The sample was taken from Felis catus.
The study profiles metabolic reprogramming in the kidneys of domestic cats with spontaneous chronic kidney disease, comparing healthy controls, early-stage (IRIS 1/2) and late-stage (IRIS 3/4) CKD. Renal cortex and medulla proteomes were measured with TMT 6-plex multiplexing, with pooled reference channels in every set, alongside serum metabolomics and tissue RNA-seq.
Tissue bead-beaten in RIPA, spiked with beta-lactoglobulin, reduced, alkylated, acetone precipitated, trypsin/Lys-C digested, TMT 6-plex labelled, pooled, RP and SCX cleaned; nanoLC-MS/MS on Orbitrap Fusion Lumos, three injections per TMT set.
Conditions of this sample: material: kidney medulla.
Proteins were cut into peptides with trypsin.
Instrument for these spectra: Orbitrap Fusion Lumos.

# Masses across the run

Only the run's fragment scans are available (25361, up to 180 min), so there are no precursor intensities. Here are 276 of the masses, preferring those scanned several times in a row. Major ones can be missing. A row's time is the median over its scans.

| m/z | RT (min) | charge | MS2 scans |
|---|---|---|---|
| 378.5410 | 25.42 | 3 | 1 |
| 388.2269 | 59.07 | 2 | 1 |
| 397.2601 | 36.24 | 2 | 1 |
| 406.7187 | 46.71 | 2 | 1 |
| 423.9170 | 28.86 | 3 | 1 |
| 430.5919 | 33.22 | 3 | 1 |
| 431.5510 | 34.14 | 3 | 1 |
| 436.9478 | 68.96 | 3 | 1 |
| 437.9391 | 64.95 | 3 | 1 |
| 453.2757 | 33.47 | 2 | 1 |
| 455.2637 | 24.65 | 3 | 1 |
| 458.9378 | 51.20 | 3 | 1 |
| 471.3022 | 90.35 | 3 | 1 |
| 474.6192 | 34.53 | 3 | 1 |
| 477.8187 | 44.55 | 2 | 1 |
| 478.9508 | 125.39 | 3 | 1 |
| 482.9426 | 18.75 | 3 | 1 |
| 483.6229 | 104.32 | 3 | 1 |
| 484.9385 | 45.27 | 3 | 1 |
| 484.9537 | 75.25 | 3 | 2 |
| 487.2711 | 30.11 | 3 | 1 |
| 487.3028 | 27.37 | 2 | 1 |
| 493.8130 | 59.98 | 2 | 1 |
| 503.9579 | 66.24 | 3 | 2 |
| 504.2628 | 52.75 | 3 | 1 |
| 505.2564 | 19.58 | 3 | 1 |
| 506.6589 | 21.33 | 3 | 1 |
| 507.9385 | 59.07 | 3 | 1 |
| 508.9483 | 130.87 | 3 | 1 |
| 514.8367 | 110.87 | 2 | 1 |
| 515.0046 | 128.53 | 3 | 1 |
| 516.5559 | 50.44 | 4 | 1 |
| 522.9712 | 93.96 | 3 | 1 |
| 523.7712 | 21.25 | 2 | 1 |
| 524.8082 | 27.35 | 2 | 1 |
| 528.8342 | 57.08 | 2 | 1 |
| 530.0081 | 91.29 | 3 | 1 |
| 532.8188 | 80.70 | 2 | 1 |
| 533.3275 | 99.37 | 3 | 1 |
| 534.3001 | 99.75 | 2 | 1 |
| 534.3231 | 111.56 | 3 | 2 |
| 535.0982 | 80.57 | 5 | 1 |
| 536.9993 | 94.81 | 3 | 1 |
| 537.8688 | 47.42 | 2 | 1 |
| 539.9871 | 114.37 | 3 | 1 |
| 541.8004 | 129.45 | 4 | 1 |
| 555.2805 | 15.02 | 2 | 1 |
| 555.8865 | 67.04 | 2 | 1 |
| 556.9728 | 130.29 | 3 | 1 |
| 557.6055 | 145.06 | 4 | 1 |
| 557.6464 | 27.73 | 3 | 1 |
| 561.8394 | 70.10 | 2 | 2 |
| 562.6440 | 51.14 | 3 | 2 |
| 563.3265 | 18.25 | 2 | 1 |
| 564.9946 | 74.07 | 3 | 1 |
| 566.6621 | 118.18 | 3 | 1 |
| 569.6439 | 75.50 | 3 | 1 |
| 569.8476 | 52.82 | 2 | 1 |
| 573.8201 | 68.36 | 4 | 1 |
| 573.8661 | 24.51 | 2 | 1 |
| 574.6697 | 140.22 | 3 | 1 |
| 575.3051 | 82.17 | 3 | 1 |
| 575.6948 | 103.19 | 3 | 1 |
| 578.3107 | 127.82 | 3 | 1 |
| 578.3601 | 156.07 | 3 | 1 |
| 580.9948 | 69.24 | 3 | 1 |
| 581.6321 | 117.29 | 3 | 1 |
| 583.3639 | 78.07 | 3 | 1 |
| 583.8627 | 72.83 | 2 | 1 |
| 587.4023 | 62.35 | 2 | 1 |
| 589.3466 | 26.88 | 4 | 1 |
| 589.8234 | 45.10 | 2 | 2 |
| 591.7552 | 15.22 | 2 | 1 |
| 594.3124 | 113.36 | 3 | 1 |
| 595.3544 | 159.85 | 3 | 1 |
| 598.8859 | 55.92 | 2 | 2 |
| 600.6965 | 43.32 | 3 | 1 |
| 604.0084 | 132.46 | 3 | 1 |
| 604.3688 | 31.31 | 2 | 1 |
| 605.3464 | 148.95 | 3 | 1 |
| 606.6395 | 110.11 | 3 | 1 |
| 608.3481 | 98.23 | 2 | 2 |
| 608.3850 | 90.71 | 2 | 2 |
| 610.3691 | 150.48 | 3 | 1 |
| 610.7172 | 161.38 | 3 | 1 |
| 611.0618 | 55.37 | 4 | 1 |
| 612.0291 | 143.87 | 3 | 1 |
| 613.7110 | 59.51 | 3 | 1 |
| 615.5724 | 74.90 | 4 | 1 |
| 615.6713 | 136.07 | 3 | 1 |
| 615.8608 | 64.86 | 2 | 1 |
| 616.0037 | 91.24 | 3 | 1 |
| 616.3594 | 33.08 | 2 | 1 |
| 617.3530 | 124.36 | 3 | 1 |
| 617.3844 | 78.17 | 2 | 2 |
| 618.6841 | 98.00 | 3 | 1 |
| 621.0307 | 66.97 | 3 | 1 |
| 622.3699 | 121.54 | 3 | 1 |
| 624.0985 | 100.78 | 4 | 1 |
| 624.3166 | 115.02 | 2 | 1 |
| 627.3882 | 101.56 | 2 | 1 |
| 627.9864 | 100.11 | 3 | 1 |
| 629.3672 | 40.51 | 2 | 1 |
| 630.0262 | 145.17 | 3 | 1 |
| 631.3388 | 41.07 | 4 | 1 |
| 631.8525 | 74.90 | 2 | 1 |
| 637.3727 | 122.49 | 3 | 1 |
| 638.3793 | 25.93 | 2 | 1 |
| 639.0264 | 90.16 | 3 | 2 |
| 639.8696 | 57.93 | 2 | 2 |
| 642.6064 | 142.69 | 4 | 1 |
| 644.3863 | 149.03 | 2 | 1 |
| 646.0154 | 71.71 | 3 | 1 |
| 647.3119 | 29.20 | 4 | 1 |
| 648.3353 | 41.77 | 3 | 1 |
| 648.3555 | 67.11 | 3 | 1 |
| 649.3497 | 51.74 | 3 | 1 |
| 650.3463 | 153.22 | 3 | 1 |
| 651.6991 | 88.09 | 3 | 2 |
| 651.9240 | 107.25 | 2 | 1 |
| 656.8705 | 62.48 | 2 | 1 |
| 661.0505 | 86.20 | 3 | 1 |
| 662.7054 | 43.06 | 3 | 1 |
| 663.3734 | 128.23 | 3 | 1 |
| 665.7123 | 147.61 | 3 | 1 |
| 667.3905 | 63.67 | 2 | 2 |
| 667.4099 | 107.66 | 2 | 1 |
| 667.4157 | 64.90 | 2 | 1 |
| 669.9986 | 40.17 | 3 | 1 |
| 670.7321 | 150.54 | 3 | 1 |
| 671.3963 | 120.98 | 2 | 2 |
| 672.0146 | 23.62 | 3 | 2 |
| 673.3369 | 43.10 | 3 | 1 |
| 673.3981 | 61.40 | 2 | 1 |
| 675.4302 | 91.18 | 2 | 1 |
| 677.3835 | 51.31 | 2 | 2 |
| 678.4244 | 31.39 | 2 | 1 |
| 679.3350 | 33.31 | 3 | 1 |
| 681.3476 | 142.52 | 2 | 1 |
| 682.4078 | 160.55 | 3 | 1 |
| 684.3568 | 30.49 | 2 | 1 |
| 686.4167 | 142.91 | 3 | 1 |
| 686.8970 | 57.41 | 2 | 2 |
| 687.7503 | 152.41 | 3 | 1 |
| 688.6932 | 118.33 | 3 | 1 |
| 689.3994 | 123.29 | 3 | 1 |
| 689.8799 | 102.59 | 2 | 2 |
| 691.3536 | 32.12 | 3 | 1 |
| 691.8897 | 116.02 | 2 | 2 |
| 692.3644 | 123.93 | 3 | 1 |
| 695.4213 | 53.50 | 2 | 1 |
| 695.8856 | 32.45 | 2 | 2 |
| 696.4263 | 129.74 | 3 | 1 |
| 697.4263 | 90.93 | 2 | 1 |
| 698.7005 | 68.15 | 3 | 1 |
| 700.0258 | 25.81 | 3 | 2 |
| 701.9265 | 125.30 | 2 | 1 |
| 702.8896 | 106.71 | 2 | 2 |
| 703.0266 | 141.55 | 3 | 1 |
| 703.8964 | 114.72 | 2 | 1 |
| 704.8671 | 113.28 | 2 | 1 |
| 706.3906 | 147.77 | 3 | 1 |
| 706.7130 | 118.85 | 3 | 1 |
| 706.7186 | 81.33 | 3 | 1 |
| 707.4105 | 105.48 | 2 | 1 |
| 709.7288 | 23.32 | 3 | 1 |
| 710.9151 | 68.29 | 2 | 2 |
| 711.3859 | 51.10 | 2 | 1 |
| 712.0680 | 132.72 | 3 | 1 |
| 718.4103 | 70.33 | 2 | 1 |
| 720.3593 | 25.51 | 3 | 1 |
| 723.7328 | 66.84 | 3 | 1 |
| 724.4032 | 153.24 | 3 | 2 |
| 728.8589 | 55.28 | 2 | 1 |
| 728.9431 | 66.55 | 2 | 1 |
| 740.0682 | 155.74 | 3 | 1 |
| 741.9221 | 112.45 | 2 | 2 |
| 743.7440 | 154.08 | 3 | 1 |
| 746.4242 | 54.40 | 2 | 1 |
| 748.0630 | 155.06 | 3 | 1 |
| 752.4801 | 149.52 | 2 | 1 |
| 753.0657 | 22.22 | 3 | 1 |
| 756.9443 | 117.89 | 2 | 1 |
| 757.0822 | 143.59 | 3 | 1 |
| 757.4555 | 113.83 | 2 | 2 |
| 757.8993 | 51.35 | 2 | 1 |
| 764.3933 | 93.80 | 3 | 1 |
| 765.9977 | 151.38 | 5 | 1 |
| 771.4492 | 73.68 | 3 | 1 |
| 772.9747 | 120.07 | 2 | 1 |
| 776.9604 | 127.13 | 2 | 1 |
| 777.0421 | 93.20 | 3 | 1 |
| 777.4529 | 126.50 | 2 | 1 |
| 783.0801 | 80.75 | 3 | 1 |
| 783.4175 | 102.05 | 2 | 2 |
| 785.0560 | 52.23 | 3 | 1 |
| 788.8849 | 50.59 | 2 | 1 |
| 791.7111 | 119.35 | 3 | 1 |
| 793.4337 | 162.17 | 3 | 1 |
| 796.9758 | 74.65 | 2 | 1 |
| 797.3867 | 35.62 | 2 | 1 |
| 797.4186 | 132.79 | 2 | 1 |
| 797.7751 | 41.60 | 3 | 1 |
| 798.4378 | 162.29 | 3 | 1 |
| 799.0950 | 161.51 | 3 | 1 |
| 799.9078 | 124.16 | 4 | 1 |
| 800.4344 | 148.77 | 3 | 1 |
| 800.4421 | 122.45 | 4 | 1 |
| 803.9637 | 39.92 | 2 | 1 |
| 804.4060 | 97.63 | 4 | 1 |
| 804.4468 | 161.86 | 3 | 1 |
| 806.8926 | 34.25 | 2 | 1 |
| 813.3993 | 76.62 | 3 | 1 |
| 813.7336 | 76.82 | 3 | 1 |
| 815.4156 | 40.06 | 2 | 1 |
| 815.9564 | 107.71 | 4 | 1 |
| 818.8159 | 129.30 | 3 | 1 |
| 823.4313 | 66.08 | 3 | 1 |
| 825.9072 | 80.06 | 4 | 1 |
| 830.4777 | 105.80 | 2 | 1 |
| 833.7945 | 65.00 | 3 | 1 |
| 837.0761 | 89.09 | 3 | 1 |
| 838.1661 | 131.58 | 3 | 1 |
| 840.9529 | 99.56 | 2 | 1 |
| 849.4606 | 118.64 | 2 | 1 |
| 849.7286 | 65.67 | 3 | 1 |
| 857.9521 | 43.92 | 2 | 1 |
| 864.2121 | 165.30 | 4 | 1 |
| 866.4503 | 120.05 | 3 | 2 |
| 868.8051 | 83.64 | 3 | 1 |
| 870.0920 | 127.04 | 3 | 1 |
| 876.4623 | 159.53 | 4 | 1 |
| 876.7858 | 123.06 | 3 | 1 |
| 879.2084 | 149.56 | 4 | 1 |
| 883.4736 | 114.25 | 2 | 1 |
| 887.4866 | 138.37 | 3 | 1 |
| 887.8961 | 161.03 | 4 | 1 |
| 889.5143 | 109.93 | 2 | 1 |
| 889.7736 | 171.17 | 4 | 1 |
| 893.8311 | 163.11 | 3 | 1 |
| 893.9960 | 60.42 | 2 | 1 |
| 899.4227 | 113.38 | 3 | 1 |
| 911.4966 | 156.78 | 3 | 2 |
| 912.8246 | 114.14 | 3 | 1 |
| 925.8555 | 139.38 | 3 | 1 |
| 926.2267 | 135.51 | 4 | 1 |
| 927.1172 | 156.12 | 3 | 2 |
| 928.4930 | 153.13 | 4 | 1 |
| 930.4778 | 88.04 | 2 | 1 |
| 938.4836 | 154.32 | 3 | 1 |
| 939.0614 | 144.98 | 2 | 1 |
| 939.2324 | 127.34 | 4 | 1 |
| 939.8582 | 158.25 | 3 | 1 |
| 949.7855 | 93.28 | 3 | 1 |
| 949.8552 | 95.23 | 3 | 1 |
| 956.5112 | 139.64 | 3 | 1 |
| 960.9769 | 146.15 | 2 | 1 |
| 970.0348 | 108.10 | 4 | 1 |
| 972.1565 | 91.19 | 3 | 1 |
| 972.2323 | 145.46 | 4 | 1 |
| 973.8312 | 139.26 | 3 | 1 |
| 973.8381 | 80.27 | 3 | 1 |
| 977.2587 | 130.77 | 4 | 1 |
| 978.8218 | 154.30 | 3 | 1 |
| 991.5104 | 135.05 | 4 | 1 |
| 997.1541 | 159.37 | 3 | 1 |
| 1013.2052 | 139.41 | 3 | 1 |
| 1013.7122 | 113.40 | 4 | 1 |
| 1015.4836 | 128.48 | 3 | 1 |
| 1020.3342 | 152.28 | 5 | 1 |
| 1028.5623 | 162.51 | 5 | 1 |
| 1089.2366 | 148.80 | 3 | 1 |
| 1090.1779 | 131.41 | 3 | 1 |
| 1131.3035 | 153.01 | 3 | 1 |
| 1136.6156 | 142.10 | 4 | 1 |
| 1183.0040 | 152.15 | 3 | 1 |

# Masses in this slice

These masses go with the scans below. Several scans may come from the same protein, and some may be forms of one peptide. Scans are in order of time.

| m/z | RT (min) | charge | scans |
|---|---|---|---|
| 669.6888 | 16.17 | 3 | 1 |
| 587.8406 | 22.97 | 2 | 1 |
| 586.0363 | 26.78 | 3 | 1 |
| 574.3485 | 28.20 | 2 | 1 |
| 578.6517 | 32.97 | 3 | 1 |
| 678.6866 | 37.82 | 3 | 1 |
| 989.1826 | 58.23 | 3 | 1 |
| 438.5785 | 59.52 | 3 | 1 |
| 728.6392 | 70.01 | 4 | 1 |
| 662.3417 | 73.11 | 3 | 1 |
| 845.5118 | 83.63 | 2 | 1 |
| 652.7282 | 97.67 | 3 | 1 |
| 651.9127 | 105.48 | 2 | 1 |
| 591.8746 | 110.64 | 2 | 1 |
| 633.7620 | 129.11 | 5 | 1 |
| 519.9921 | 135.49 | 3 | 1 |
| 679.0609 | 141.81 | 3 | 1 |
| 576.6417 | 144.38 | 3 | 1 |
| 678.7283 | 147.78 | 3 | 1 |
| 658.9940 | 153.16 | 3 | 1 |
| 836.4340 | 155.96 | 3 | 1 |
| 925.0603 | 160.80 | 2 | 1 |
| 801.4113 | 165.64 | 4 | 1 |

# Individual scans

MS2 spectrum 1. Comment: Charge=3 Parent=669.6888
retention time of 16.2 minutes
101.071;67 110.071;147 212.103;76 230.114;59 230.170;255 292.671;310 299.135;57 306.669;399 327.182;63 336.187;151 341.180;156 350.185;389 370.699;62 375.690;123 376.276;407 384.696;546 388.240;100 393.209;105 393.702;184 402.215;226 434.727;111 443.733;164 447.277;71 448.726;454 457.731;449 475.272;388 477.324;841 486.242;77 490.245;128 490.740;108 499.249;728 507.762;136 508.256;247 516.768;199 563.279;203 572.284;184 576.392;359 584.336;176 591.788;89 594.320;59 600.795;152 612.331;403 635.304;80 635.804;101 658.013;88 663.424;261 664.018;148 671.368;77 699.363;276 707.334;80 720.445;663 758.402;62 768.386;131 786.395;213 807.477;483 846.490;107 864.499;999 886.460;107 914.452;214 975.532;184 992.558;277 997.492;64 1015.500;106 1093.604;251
Labelled peaks: 376.276 (y1), 477.324 (y2), 576.392 (y3), 663.424 (y4), 720.445 (y5), 807.477 (y6), 864.499 (y7), 992.558 (y8), 1093.604 (y9), 388.240 (b2), 475.272 (b3), 612.331 (b4), 306.669 (b4(2+)), 699.363 (b5), 350.185 (b5(2+)), 786.395 (b6), 393.702 (b6(2+)), 914.452 (b7), 457.731 (b7(2+)), 1015.500 (b8), 508.256 (b8(2+)), 572.284 (b9(2+)), 600.795 (b10(2+)), 846.490 (y7-H2O), 975.532 (y8-NH3), 594.320 (b4-H2O), 341.180 (b5-H2O(2+)), 768.386 (b6-H2O), 384.696 (b6-H2O(2+)), 448.726 (b7-H2O(2+)), 997.492 (b8-H2O), 499.249 (b8-H2O(2+)), 563.279 (b9-H2O(2+)), 591.788 (b10-H2O(2+)), 635.304 (b11-H2O(2+)), 707.334 (b13-H2O(2+)), 447.277 (a3), 584.336 (a4), 671.368 (a5), 758.402 (a6), 886.460 (a7), 664.018 (p-NH3(3+)), 212.103 (internal QT-H2O), 230.114 (internal QT), 101.071 (imm. Q), 110.071 (imm. H), 230.170 (intact tag), 635.804 (b11-H2O(2+) M+1)
Best match: [TMT6plex]-ASSHSSQTQGSGSVTK[TMT6plex] (confidence 99%)
From: Lamin A/C (LMNA, A0ABI7X8J7)

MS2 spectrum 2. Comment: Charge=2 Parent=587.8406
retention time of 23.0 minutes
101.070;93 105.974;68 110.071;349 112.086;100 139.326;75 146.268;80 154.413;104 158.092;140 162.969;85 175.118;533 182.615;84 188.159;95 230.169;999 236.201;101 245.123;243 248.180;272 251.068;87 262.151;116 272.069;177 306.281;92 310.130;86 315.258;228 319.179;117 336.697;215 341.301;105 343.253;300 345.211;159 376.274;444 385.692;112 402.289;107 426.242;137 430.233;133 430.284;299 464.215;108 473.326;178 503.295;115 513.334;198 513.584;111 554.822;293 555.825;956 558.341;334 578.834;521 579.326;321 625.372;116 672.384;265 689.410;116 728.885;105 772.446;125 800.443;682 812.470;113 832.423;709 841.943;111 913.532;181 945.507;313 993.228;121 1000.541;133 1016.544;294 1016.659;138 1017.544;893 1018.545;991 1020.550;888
Labelled peaks: 175.118 (y1), 262.151 (y2), 503.295 (y4), 832.423 (y7), 343.253 (b1), 430.284 (b2), 558.341 (b3), 672.384 (b4), 800.443 (b5), 913.532 (b6), 158.092 (y1-NH3), 245.123 (y2-NH3), 315.258 (a1), 402.289 (a2), 772.446 (a5), 578.834 (p-H2O(2+)), 579.326 (p-NH3(2+)), 101.070 (imm. Q), 112.086 (imm. R-NH3), 230.169 (intact tag)
Best match: [TMT6plex]-LSQNQISR (confidence 70%); or [TMT6plex]-LSQNQLSR (confidence 30%)
From: LRRNT domain-containing protein (PRELP, A0ABI7XYS0)

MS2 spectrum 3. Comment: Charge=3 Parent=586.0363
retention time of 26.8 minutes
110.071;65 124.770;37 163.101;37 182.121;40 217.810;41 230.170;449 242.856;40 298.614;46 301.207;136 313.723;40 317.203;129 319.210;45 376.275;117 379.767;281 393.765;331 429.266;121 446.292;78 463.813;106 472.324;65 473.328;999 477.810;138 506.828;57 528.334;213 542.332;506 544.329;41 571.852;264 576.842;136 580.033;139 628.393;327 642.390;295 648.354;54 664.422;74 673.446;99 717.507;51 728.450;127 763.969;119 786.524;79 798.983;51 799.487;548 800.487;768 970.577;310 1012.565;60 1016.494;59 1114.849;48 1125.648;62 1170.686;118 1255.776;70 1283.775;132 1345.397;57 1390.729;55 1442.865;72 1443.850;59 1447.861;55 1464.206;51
Labelled peaks: 376.275 (y1), 473.328 (y2), 673.446 (y4), 970.577 (y7), 664.422 (y8(2+)), 728.450 (y9(2+)), 301.207 (b1), 429.266 (b2), 786.524 (b3), 393.765 (b3(2+)), 477.810 (b5(2+)), 542.332 (b6(2+)), 1170.686 (b7), 1283.775 (b8), 642.390 (b8(2+)), 576.842 (b7-H2O(2+)), 1255.776 (a8), 580.033 (p-H2O(3+)), 230.170 (intact tag)
Best match: [TMT6plex]-AQK[TMT6plex]PAESIPK[TMT6plex] (confidence 99%)
From: Protein phosphatase 1 regulatory subunit 1A (PPP1R1A, A0ABI8A379)

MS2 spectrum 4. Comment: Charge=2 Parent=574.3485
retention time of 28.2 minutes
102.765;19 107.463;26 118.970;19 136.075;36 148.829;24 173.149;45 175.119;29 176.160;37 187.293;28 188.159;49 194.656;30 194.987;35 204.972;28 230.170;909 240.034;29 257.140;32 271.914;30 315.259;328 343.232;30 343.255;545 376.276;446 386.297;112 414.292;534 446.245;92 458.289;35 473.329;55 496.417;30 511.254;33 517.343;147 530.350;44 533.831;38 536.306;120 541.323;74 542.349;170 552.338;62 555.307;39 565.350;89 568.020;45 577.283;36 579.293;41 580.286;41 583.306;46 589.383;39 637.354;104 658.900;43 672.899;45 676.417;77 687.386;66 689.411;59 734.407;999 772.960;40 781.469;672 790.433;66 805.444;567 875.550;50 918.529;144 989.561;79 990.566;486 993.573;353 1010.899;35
Labelled peaks: 175.119 (y1), 734.407 (y5), 805.444 (y6), 343.255 (b1), 414.292 (b2), 542.349 (b3), 315.259 (a1), 386.297 (a2), 230.170 (intact tag)
Best match: [TMT6plex]-LAQFRQR (confidence 70%); or [TMT6plex]-LAQFIGNR (confidence 20%)
From: ELK domain-containing protein (AKAP9, A0ABI7WJN9), if the peptide is right

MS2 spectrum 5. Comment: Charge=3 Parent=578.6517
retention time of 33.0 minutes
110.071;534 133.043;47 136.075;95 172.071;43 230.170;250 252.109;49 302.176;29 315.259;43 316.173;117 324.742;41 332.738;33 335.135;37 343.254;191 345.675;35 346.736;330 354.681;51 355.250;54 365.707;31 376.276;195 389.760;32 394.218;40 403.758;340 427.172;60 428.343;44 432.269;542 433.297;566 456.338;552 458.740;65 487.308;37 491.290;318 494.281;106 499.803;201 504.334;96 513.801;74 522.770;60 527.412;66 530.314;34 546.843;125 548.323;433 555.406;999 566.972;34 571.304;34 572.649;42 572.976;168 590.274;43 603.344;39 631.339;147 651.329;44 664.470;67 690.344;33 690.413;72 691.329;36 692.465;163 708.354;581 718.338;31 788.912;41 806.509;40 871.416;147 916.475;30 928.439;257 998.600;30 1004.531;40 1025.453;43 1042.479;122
Labelled peaks: 376.276 (y1), 433.297 (y2), 548.323 (y3), 708.354 (y4), 354.681 (y4(2+)), 871.416 (y5), 928.439 (y6), 1042.479 (y7), 590.274 (y8(2+)), 343.254 (b1), 456.338 (b2), 555.406 (b3), 692.465 (b4), 346.736 (b4(2+)), 806.509 (b5), 403.758 (b5(2+)), 432.269 (b6(2+)), 513.801 (b7(2+)), 651.329 (b9(2+)), 530.314 (y3-H2O), 690.344 (y4-H2O), 691.329 (y4-NH3), 345.675 (y4-H2O(2+)), 1025.453 (y7-NH3), 315.259 (a1), 428.343 (a2), 527.412 (a3), 664.470 (a4), 572.649 (p-H2O(3+)), 572.976 (p-NH3(3+)), 172.071 (internal NG), 252.109 (internal HN), 335.135 (internal NGY), 110.071 (imm. H), 133.043 (imm. C(cam)), 136.075 (imm. Y), 230.170 (intact tag)
Best match: [TMT6plex]-LIVHNGYC[Carbamidomethyl]DGK[TMT6plex] (confidence 99%)
From: Retinol binding protein 4 (RBP4, M5AXY1)

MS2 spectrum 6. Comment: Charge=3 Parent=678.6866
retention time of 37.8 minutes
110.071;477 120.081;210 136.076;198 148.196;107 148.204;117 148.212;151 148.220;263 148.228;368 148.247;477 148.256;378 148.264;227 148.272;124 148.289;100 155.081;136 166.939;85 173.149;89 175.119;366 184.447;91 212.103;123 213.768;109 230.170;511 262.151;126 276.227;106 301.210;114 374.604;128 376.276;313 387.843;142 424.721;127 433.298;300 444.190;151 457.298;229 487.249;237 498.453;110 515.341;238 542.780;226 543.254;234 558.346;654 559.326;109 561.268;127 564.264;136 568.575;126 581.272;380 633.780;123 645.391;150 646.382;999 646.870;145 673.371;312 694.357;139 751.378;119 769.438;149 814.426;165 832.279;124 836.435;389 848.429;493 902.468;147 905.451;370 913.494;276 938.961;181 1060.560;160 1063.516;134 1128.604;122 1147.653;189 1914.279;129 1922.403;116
Labelled peaks: 175.119 (y1), 262.151 (y2), 581.272 (y5), 694.357 (y6), 751.378 (y7), 848.429 (y8), 424.721 (y8(2+)), 905.451 (y9), 1063.516 (y11), 301.210 (b1), 457.298 (b3), 558.346 (b4), 769.438 (b7), 913.494 (b9), 212.103 (internal PGG), 230.170 (intact tag)
Best match: [TMT6plex]-AVGTPGGSGGGTGPGISTMSR selected as M+1 (confidence 90%)
From: BAT2 N-terminal domain-containing protein (PRRC2A, A0ABI7ZDB4)

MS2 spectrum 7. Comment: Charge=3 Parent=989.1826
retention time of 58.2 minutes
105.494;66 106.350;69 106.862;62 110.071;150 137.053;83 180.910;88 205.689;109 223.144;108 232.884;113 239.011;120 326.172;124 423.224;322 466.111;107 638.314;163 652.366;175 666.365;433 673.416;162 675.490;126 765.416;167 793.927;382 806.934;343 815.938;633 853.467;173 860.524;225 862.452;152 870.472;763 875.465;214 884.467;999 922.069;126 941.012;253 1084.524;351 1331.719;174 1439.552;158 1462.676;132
Labelled peaks: 1084.524 (y11), 860.524 (b4), 1331.719 (b9), 666.365 (b9(2+)), 765.416 (b11(2+)), 815.938 (b12(2+)), 884.467 (b13(2+)), 941.012 (b14(2+)), 806.934 (b12-H2O(2+)), 875.465 (b13-H2O(2+)), 326.172 (internal PLD), 423.224 (internal PPLD), 638.314 (internal PPLDSQ), 110.071 (imm. H)
Best match: [TMT6plex]-GSEK[TMT6plex]PSTGEPTTHIPPLDSQGANSV selected as M+1 (confidence 90%)
From: Protein phosphatase 1 regulatory subunit 1A (PPP1R1A, A0ABI8A379)

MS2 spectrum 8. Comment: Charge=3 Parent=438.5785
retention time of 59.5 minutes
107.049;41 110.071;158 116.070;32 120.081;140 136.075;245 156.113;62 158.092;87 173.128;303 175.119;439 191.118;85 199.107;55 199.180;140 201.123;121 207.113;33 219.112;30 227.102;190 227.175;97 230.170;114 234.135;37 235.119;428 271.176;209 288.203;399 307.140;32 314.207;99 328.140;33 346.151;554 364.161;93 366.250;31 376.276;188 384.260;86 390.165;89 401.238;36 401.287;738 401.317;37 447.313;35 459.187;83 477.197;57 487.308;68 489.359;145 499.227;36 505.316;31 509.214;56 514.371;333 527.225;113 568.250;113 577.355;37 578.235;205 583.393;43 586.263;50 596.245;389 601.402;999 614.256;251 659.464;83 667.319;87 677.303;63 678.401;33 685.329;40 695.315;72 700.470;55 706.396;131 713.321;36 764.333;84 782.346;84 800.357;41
Labelled peaks: -
Best match: none found

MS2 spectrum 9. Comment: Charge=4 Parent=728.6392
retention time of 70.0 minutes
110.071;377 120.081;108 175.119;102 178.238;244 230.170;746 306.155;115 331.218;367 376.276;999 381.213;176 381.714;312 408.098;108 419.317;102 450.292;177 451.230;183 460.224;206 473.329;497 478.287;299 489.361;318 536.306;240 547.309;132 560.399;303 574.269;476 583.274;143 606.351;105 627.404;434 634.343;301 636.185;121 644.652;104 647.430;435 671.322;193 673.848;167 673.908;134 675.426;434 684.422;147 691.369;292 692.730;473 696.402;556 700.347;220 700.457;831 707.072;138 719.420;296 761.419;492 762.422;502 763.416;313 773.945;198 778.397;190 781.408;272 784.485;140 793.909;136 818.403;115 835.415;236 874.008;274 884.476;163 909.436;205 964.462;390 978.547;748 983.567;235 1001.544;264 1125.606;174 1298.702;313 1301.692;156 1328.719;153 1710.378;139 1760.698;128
Labelled peaks: 376.276 (y1), 489.361 (y2), 560.399 (y3), 647.430 (y4), 784.485 (y5), 673.908 (y10(2+)), 773.945 (y12(2+)), 874.008 (y14(2+)), 634.343 (b4), 691.369 (b5), 778.397 (b6), 835.415 (b7), 964.462 (b8), 606.351 (a4), 451.230 (internal AEHL), 110.071 (imm. H), 230.170 (intact tag)
Best match: [TMT6plex]-MTATGSGENSTVAEHLIAQHSAIK[TMT6plex] (confidence 99%)
From: COP9 signalosome complex subunit 6 (COPS6, A0ABI7W8N2)

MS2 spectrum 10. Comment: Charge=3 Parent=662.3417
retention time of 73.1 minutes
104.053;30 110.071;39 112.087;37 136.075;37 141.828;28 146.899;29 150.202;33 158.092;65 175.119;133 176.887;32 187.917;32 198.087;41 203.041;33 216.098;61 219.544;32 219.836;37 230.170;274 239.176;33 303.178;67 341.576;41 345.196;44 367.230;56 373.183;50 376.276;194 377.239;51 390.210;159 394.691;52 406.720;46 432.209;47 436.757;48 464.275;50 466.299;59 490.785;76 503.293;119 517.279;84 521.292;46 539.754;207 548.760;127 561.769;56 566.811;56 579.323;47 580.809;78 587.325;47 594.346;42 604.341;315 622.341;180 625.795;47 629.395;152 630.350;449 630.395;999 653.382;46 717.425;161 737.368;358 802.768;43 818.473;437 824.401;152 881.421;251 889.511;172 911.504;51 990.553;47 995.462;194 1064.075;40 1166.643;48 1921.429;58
Labelled peaks: 175.119 (y1), 303.178 (y3), 390.210 (y4), 503.293 (y5), 604.341 (y6), 717.425 (y7), 818.473 (y8), 889.511 (y9), 990.553 (y10), 377.239 (b1), 464.275 (b2), 521.292 (b3), 622.341 (b4), 737.368 (b5), 824.401 (b6), 881.421 (b7), 995.462 (b8), 158.092 (y1-NH3), 373.183 (y4-NH3), 594.346 (a4), 198.087 (internal NT-H2O), 216.098 (internal NT), 112.087 (imm. R-NH3), 230.170 (intact tag)
Best match: [TMT6plex]-FSGTN[Deamidated]SGNTATLTISGAR (confidence 99%)
From: Ig lambda variable (A0A291NH93)

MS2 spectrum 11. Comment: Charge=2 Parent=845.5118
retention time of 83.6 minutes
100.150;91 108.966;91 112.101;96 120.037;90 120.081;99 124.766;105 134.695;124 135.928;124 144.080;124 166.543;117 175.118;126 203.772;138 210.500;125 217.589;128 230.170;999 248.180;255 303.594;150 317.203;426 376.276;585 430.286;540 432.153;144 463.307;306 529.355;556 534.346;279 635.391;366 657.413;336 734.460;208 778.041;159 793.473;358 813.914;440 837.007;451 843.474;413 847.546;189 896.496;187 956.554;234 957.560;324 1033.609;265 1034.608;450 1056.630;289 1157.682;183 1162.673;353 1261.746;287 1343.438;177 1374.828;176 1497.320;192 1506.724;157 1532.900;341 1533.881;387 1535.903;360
Labelled peaks: 376.276 (y1), 463.307 (y2), 534.346 (y3), 635.391 (y4), 734.460 (y5), 847.546 (y6), 1033.609 (y8), 317.203 (b1), 430.286 (b2), 529.355 (b3), 657.413 (b4), 843.474 (b6), 956.554 (b7), 230.170 (intact tag)
Best match: [TMT6plex]-SLVQGELVTASK[TMT6plex] (confidence 99%)
From: Class II aldolase/adducin N-terminal domain-containing protein (ADD1, A0ABI7ZW12)

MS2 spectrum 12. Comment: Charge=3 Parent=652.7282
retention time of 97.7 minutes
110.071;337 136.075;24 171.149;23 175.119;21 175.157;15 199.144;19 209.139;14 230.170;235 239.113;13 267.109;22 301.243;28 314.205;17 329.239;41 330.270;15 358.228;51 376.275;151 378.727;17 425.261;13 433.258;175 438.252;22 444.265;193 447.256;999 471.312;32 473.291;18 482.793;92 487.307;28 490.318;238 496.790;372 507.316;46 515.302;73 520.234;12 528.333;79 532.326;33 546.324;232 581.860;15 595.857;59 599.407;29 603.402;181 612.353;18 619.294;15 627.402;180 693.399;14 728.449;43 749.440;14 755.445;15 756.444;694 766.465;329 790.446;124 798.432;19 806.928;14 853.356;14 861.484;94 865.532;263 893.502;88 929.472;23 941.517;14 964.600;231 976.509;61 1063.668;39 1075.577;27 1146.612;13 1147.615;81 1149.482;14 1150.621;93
Labelled peaks: 376.275 (y1), 490.318 (y2), 603.402 (y3), 766.465 (y4), 865.532 (y5), 964.600 (y6), 1063.668 (y7), 358.228 (b1), 471.312 (b2), 528.333 (b3), 627.402 (b4), 756.444 (b5), 893.502 (b6), 447.256 (b6(2+)), 496.790 (b7(2+)), 546.324 (b8(2+)), 595.857 (b9(2+)), 473.291 (y2-NH3), 749.440 (y4-NH3), 438.252 (b6-H2O(2+)), 599.407 (a4), 728.449 (a5), 171.149 (internal VV-CO), 199.144 (internal VV), 239.113 (internal EH-CO), 267.109 (internal EH), 110.071 (imm. H), 136.075 (imm. Y), 230.170 (intact tag)
Best match: [TMT6plex]-QIGVEHVVVYINK[TMT6plex] (confidence 99%)
From: Elongation factor Tu (TUFM, A0ABI7Z494)

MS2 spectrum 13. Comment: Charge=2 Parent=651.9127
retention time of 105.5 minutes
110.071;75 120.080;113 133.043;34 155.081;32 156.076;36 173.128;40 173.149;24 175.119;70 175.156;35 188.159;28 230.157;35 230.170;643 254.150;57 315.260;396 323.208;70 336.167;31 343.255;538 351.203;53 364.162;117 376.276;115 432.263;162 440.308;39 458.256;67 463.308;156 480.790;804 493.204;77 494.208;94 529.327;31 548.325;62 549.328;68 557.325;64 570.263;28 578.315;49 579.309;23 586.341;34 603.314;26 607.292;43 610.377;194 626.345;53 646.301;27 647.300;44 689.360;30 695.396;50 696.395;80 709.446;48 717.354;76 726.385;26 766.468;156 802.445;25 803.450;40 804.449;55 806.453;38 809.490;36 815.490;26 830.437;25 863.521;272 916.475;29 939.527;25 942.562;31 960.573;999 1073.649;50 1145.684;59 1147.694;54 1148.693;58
Labelled peaks: 376.276 (y1), 463.308 (y2), 610.377 (y3), 709.446 (y4), 766.468 (y5), 863.521 (y6), 432.263 (y6(2+)), 960.573 (y7), 480.790 (y7(2+)), 343.255 (b1), 440.308 (b2), 942.562 (y7-H2O), 315.260 (a1), 155.081 (internal PG), 254.150 (internal PGV), 351.203 (internal PPGV), 120.080 (imm. F), 230.170 (intact tag)
Best match: [TMT6plex]-IPPGVFSK[TMT6plex] (confidence 99%)
From: LRRNT domain-containing protein (PRELP, A0ABI7XYS0)

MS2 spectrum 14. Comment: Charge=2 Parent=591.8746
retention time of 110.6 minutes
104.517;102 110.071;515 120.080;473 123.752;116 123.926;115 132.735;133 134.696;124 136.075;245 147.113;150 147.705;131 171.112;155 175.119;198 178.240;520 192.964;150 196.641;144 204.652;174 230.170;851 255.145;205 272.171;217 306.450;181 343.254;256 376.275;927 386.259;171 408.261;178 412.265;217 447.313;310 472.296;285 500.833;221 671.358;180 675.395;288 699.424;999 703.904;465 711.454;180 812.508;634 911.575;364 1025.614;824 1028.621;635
Labelled peaks: 175.119 (y1), 272.171 (y2), 711.454 (y6), 343.254 (b1), 472.296 (b2), 699.424 (b4), 812.508 (b5), 911.575 (b6), 255.145 (y2-NH3), 230.170 (intact tag)
Best match: [TMT6plex]-LELNIVPR (confidence 99%)
From: Phosphatidylinositol 4-kinase type 2 (A0ABI7YXU5)

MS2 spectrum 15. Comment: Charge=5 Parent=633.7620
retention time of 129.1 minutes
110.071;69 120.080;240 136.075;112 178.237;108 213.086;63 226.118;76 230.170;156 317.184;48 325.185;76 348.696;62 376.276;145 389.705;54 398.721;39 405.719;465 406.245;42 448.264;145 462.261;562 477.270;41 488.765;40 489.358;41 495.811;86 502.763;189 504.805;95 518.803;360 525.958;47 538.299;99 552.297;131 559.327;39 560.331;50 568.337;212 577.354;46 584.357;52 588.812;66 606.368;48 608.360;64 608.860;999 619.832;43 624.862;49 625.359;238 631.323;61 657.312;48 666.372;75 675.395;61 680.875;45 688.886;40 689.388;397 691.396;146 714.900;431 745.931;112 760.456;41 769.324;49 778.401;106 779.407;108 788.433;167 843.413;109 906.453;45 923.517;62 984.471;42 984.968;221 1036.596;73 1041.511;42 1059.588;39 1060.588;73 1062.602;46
Labelled peaks: 376.276 (y1), 317.184 (y3(2+)), 495.811 (y4(2+)), 560.331 (y5(2+)), 608.860 (y6(2+)), 406.245 (y6(3+)), 666.372 (y7(2+)), 714.900 (y8(2+)), 788.433 (y9(2+)), 525.958 (y9(3+)), 559.327 (b3), 348.696 (b4(2+)), 405.719 (b5(2+)), 923.517 (b6), 462.261 (b6(2+)), 1036.596 (b7), 518.803 (b7(2+)), 568.337 (b8(2+)), 625.359 (b9(2+)), 689.388 (b10(2+)), 745.931 (b11(2+)), 680.875 (b10-NH3(2+)), 213.086 (internal PD), 584.357 (internal PEK[TMT6plex]), 110.071 (imm. H), 120.080 (imm. F), 230.170 (intact tag)
Best match: [TMT6plex]-IDTHNIIVNQLVFPDPEK[TMT6plex]PC[Carbamidomethyl]K[TMT6plex] (confidence 99%)
From: ArsA/GET3 Anion-transporting ATPase-like domain-containing protein (GET3, A0ABI8AKK6)

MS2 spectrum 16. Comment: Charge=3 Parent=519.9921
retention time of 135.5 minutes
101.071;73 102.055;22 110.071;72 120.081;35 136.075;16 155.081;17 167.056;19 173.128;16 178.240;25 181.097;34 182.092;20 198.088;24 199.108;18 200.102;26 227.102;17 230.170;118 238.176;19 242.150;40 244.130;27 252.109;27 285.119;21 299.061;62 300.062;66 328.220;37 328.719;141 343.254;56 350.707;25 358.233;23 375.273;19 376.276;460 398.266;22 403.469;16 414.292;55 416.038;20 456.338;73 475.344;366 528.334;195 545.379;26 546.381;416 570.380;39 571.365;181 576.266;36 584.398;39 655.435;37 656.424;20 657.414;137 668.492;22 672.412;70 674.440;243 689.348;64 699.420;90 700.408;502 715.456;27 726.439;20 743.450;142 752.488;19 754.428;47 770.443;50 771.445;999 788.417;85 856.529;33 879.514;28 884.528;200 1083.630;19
Labelled peaks: 376.276 (y1), 475.344 (y2), 238.176 (y2(2+)), 546.381 (y3), 674.440 (y4), 343.254 (b1), 456.338 (b2), 571.365 (b3), 700.408 (b4), 771.445 (b5), 884.528 (b6), 1083.630 (b8), 657.414 (y4-NH3), 672.412 (a4), 743.450 (a5), 856.529 (a6), 200.102 (internal QA), 242.150 (internal IQ), 101.071 (imm. Q), 102.055 (imm. E), 230.170 (intact tag)
Best match: [TMT6plex]-LLDEAIQAVK[TMT6plex] (confidence 99%)
From: Vacuolar protein sorting-associated protein 35 (VPS35, A0ABI7W6R7)

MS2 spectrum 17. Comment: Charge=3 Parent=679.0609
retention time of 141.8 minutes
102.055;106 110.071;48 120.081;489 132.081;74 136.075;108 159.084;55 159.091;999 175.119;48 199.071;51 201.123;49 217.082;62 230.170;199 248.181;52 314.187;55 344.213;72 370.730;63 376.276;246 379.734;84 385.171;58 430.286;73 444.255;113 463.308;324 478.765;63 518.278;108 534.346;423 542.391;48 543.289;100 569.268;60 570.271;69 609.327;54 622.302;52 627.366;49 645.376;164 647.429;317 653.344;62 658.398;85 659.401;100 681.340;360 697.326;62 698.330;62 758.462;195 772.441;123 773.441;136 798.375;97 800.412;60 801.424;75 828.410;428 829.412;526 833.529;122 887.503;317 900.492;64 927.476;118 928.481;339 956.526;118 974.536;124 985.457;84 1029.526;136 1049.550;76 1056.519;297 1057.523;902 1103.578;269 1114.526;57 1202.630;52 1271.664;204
Labelled peaks: 376.276 (y1), 463.308 (y2), 534.346 (y3), 647.429 (y4), 833.529 (y6), 645.376 (b4), 758.462 (b5), 887.503 (b6), 974.536 (b7), 1103.578 (b8), 627.366 (b4-H2O), 956.526 (b7-H2O), 1271.664 (b10-H2O), 102.055 (imm. E), 230.170 (intact tag)
Best match: [TMT6plex]-LQSSLESEVSVLASK[TMT6plex] (confidence 98%)
From: Retinoic acid induced 14 (RAI14, A0ABI7Y6W0)

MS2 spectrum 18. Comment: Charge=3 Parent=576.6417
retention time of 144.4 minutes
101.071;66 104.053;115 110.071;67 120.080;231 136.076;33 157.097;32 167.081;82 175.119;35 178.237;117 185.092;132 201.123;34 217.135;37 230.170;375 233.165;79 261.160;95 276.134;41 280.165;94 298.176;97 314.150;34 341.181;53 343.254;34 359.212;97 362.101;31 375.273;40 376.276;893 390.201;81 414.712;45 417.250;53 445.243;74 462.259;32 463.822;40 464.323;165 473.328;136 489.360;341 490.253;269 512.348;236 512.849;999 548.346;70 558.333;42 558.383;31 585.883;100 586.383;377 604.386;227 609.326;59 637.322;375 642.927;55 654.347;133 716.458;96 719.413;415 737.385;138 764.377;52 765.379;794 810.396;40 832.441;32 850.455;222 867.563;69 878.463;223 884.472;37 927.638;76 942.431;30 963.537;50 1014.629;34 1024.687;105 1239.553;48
Labelled peaks: 376.276 (y1), 489.360 (y2), 604.386 (y3), 719.413 (y4), 850.455 (y5), 963.537 (y6), 359.212 (b1), 490.253 (b2), 637.322 (b3), 765.379 (b4), 878.463 (b5), 1239.553 (b8), 832.441 (y5-H2O), 462.259 (a2), 609.326 (a3), 737.385 (a4), 276.134 (internal FQ), 362.101 (internal MDD), 101.071 (imm. Q), 104.053 (imm. M), 120.080 (imm. F), 230.170 (intact tag)
Best match: [TMT6plex]-EMFQIMDDIK[TMT6plex] (confidence 99%)
From: Alanine--glyoxylate aminotransferase (AGXT, P41689)

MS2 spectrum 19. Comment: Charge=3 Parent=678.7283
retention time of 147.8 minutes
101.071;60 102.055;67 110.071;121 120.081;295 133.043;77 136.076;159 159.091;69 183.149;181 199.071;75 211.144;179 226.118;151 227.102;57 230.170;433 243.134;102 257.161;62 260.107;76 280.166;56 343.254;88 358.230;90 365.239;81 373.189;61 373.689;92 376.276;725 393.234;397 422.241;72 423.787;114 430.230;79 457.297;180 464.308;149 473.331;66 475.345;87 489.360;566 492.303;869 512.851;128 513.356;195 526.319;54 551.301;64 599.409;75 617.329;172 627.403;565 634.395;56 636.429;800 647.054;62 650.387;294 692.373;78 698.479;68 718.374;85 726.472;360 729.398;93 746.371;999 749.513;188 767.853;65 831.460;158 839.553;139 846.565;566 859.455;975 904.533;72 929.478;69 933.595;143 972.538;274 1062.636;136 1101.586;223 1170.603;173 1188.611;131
Labelled peaks: 376.276 (y1), 489.360 (y2), 636.429 (y3), 749.513 (y4), 846.565 (y5), 423.787 (y5(2+)), 933.595 (y6), 1062.636 (y7), 358.230 (b1), 457.297 (b2), 617.329 (b3), 746.371 (b4), 859.455 (b5), 972.538 (b6), 1101.586 (b7), 1188.611 (b8), 1170.603 (b8-H2O), 718.374 (a4), 831.460 (a5), 183.149 (internal PL-CO), 211.144 (internal PL), 243.134 (internal EI), 260.107 (internal VC[Carbamidomethyl]), 101.071 (imm. Q), 102.055 (imm. E), 120.081 (imm. F), 133.043 (imm. C(cam)), 230.170 (intact tag)
Best match: [TMT6plex]-QVC[Carbamidomethyl]EIIESPLFLK[TMT6plex] (confidence 99%)
From: COP9 signalosome complex subunit 6 (COPS6, A0ABI7W8N2)

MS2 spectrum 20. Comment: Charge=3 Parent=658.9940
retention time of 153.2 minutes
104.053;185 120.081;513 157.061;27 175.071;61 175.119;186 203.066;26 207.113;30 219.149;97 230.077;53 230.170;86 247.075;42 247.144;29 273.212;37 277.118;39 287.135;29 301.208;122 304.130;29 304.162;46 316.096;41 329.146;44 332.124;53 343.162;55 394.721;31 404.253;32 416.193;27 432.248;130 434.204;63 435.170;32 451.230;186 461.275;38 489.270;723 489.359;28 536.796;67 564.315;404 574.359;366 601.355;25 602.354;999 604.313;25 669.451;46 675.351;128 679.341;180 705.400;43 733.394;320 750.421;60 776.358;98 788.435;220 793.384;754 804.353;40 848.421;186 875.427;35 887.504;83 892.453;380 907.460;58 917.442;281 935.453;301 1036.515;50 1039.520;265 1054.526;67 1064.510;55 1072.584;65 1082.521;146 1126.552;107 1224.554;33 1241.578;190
Labelled peaks: -
Best match: unassigned

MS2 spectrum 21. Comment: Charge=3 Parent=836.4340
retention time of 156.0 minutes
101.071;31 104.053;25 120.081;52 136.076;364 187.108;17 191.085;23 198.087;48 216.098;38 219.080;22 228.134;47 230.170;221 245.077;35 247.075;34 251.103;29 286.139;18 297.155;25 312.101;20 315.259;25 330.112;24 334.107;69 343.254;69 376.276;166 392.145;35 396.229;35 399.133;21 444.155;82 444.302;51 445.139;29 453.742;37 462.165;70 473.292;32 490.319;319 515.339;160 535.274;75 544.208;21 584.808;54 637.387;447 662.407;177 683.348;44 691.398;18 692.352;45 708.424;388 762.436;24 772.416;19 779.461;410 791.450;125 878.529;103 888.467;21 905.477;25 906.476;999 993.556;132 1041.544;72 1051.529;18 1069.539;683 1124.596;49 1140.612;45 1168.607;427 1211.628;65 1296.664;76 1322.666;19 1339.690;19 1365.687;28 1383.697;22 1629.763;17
Labelled peaks: 376.276 (y1), 490.319 (y2), 637.387 (y3), 708.424 (y4), 779.461 (y5), 878.529 (y6), 993.556 (y7), 1124.596 (y8), 1211.628 (y9), 1339.690 (y10), 343.254 (b1), 444.302 (b2), 515.339 (b3), 662.407 (b4), 791.450 (b5), 906.476 (b6), 1069.539 (b7), 1168.607 (b8), 1296.664 (b9), 1383.697 (b10), 1629.763 (b12), 473.292 (y2-NH3), 691.398 (y4-NH3), 762.436 (y5-NH3), 1322.666 (y10-NH3), 888.467 (b6-H2O), 1051.529 (b7-H2O), 1365.687 (b10-H2O), 315.259 (a1), 1041.544 (a7), 1140.612 (a8), 191.085 (internal SM-CO), 198.087 (internal QS-H2O), 216.098 (internal QS), 219.080 (internal SM), 228.134 (internal VQ), 245.077 (internal ED), 247.075 (internal MD), 286.139 (internal DVA), 334.107 (internal SMD), 392.145 (internal FED), 462.165 (internal QSMD), 101.071 (imm. Q), 104.053 (imm. M), 120.081 (imm. F), 136.076 (imm. Y), 230.170 (intact tag)
Best match: [TMT6plex]-ITAFEDYVQSMDVAAFNK[TMT6plex] (confidence 99%)
From: Elongation factor 1-beta (EEF1B2, A0ABI7ZC41)

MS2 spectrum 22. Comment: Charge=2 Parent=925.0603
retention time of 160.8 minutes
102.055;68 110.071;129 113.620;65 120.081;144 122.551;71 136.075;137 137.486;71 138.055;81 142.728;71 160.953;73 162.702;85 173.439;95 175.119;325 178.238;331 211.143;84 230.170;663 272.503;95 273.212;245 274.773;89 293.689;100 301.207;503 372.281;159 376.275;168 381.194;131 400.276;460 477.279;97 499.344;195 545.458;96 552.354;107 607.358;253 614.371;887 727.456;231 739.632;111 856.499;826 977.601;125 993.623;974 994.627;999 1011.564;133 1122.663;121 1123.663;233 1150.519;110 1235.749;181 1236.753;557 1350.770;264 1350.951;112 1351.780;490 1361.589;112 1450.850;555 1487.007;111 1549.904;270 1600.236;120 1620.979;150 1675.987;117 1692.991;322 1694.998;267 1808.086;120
Labelled peaks: 175.119 (y1), 993.623 (y8), 1122.663 (y9), 1235.749 (y10), 1350.770 (y11), 301.207 (b1), 400.276 (b2), 499.344 (b3), 614.371 (b4), 727.456 (b5), 856.499 (b6), 273.212 (a1), 372.281 (a2), 381.194 (internal PPW), 607.358 (internal PPWIL), 102.055 (imm. E), 230.170 (intact tag), 994.627 (y8 M+1)
Best match: [TMT6plex]-AVVDLEPPWILVLR (confidence 99%)
From: Ig-like domain-containing protein (FCGR2B, A0ABI7XBL7)

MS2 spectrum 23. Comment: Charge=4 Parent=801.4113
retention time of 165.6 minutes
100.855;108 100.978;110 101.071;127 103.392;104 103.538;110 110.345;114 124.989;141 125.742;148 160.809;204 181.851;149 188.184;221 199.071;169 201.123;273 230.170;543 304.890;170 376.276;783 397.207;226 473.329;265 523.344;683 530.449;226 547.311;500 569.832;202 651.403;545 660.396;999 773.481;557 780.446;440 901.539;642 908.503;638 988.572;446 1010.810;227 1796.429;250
Labelled peaks: 376.276 (y1), 523.344 (y2), 651.403 (y3), 780.446 (y4), 908.503 (y5), 547.311 (b3), 660.396 (b4), 773.481 (b5), 901.539 (b6), 988.572 (b7), 101.071 (imm. Q), 230.170 (intact tag)
Best match: [TMT6plex]-VSMILQSPAFC[Carbamidomethyl]EELESMIQEQFK[TMT6plex] (confidence 90%)
From: Class II aldolase/adducin N-terminal domain-containing protein (ADD1, A0ABI7ZW12)

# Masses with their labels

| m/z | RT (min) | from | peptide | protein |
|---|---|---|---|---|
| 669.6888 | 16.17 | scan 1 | [TMT6plex]-ASSHSSQTQGSGSVTK[TMT6plex] | LMNA |
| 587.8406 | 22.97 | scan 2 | [TMT6plex]-LSQNQISR (I or L uncertain) | PRELP |
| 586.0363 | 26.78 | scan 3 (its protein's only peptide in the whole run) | [TMT6plex]-AQK[TMT6plex]PAESIPK[TMT6plex] | PPP1R1A (rests on one peptide) |
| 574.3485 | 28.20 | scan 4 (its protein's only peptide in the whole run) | [TMT6plex]-LAQFRQR (uncertain) | AKAP9, if the peptide is right (rests on one peptide) |
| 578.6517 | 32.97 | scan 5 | [TMT6plex]-LIVHNGYC[Carbamidomethyl]DGK[TMT6plex] | RBP4 |
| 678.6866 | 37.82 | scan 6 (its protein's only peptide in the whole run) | [TMT6plex]-AVGTPGGSGGGTGPGISTMSR selected as M+1 | PRRC2A (rests on one peptide) |
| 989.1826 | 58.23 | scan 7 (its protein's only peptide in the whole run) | [TMT6plex]-GSEK[TMT6plex]PSTGEPTTHIPPLDSQGANSV selected as M+1 | PPP1R1A (rests on one peptide) |
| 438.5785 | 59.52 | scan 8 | unlabelled | - |
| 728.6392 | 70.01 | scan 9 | [TMT6plex]-MTATGSGENSTVAEHLIAQHSAIK[TMT6plex] | COPS6 |
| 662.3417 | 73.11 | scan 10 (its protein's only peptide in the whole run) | [TMT6plex]-FSGTN[Deamidated]SGNTATLTISGAR | Ig lambda variable (A0A291NH93) (rests on one peptide) |
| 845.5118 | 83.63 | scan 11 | [TMT6plex]-SLVQGELVTASK[TMT6plex] | ADD1 |
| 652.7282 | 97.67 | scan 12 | [TMT6plex]-QIGVEHVVVYINK[TMT6plex] | TUFM |
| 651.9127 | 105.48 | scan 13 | [TMT6plex]-IPPGVFSK[TMT6plex] | PRELP |
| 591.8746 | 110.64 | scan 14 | [TMT6plex]-LELNIVPR | Phosphatidylinositol 4-kinase type 2 (A0ABI7YXU5) |
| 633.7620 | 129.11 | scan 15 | [TMT6plex]-IDTHNIIVNQLVFPDPEK[TMT6plex]PC[Carbamidomethyl]K[TMT6plex] | GET3 |
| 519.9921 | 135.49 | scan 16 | [TMT6plex]-LLDEAIQAVK[TMT6plex] | VPS35 |
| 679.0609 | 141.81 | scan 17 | [TMT6plex]-LQSSLESEVSVLASK[TMT6plex] | RAI14 |
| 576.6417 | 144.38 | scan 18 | [TMT6plex]-EMFQIMDDIK[TMT6plex] | AGXT |
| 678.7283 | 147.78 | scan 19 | [TMT6plex]-QVC[Carbamidomethyl]EIIESPLFLK[TMT6plex] | COPS6 |
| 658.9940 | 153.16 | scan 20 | unlabelled | - |
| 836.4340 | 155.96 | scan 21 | [TMT6plex]-ITAFEDYVQSMDVAAFNK[TMT6plex] | EEF1B2 |
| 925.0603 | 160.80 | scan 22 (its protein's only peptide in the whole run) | [TMT6plex]-AVVDLEPPWILVLR | FCGR2B (rests on one peptide) |
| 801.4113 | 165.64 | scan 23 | [TMT6plex]-VSMILQSPAFC[Carbamidomethyl]EELESMIQEQFK[TMT6plex] | ADD1 |

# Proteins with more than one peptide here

- Scans 2 and 13: 2 peptides of LRRNT domain-containing protein (PRELP, A0ABI7XYS0). These scans cover residues 175-190 of its 379 residues.
- Scans 3 and 7: 2 peptides of Protein phosphatase 1 regulatory subunit 1A (PPP1R1A, A0ABI8A379). These scans cover residues 202-211 and 216-240 of its 240 residues.
- Scans 9 and 19: 2 peptides of COP9 signalosome complex subunit 6 (COPS6, A0ABI7W8N2). These scans cover residues 157-169 and 206-229 of its 327 residues.
- Scans 11 and 23: 2 peptides of Class II aldolase/adducin N-terminal domain-containing protein (ADD1, A0ABI7ZW12). These scans cover residues 58-80 and 532-543 of its 739 residues.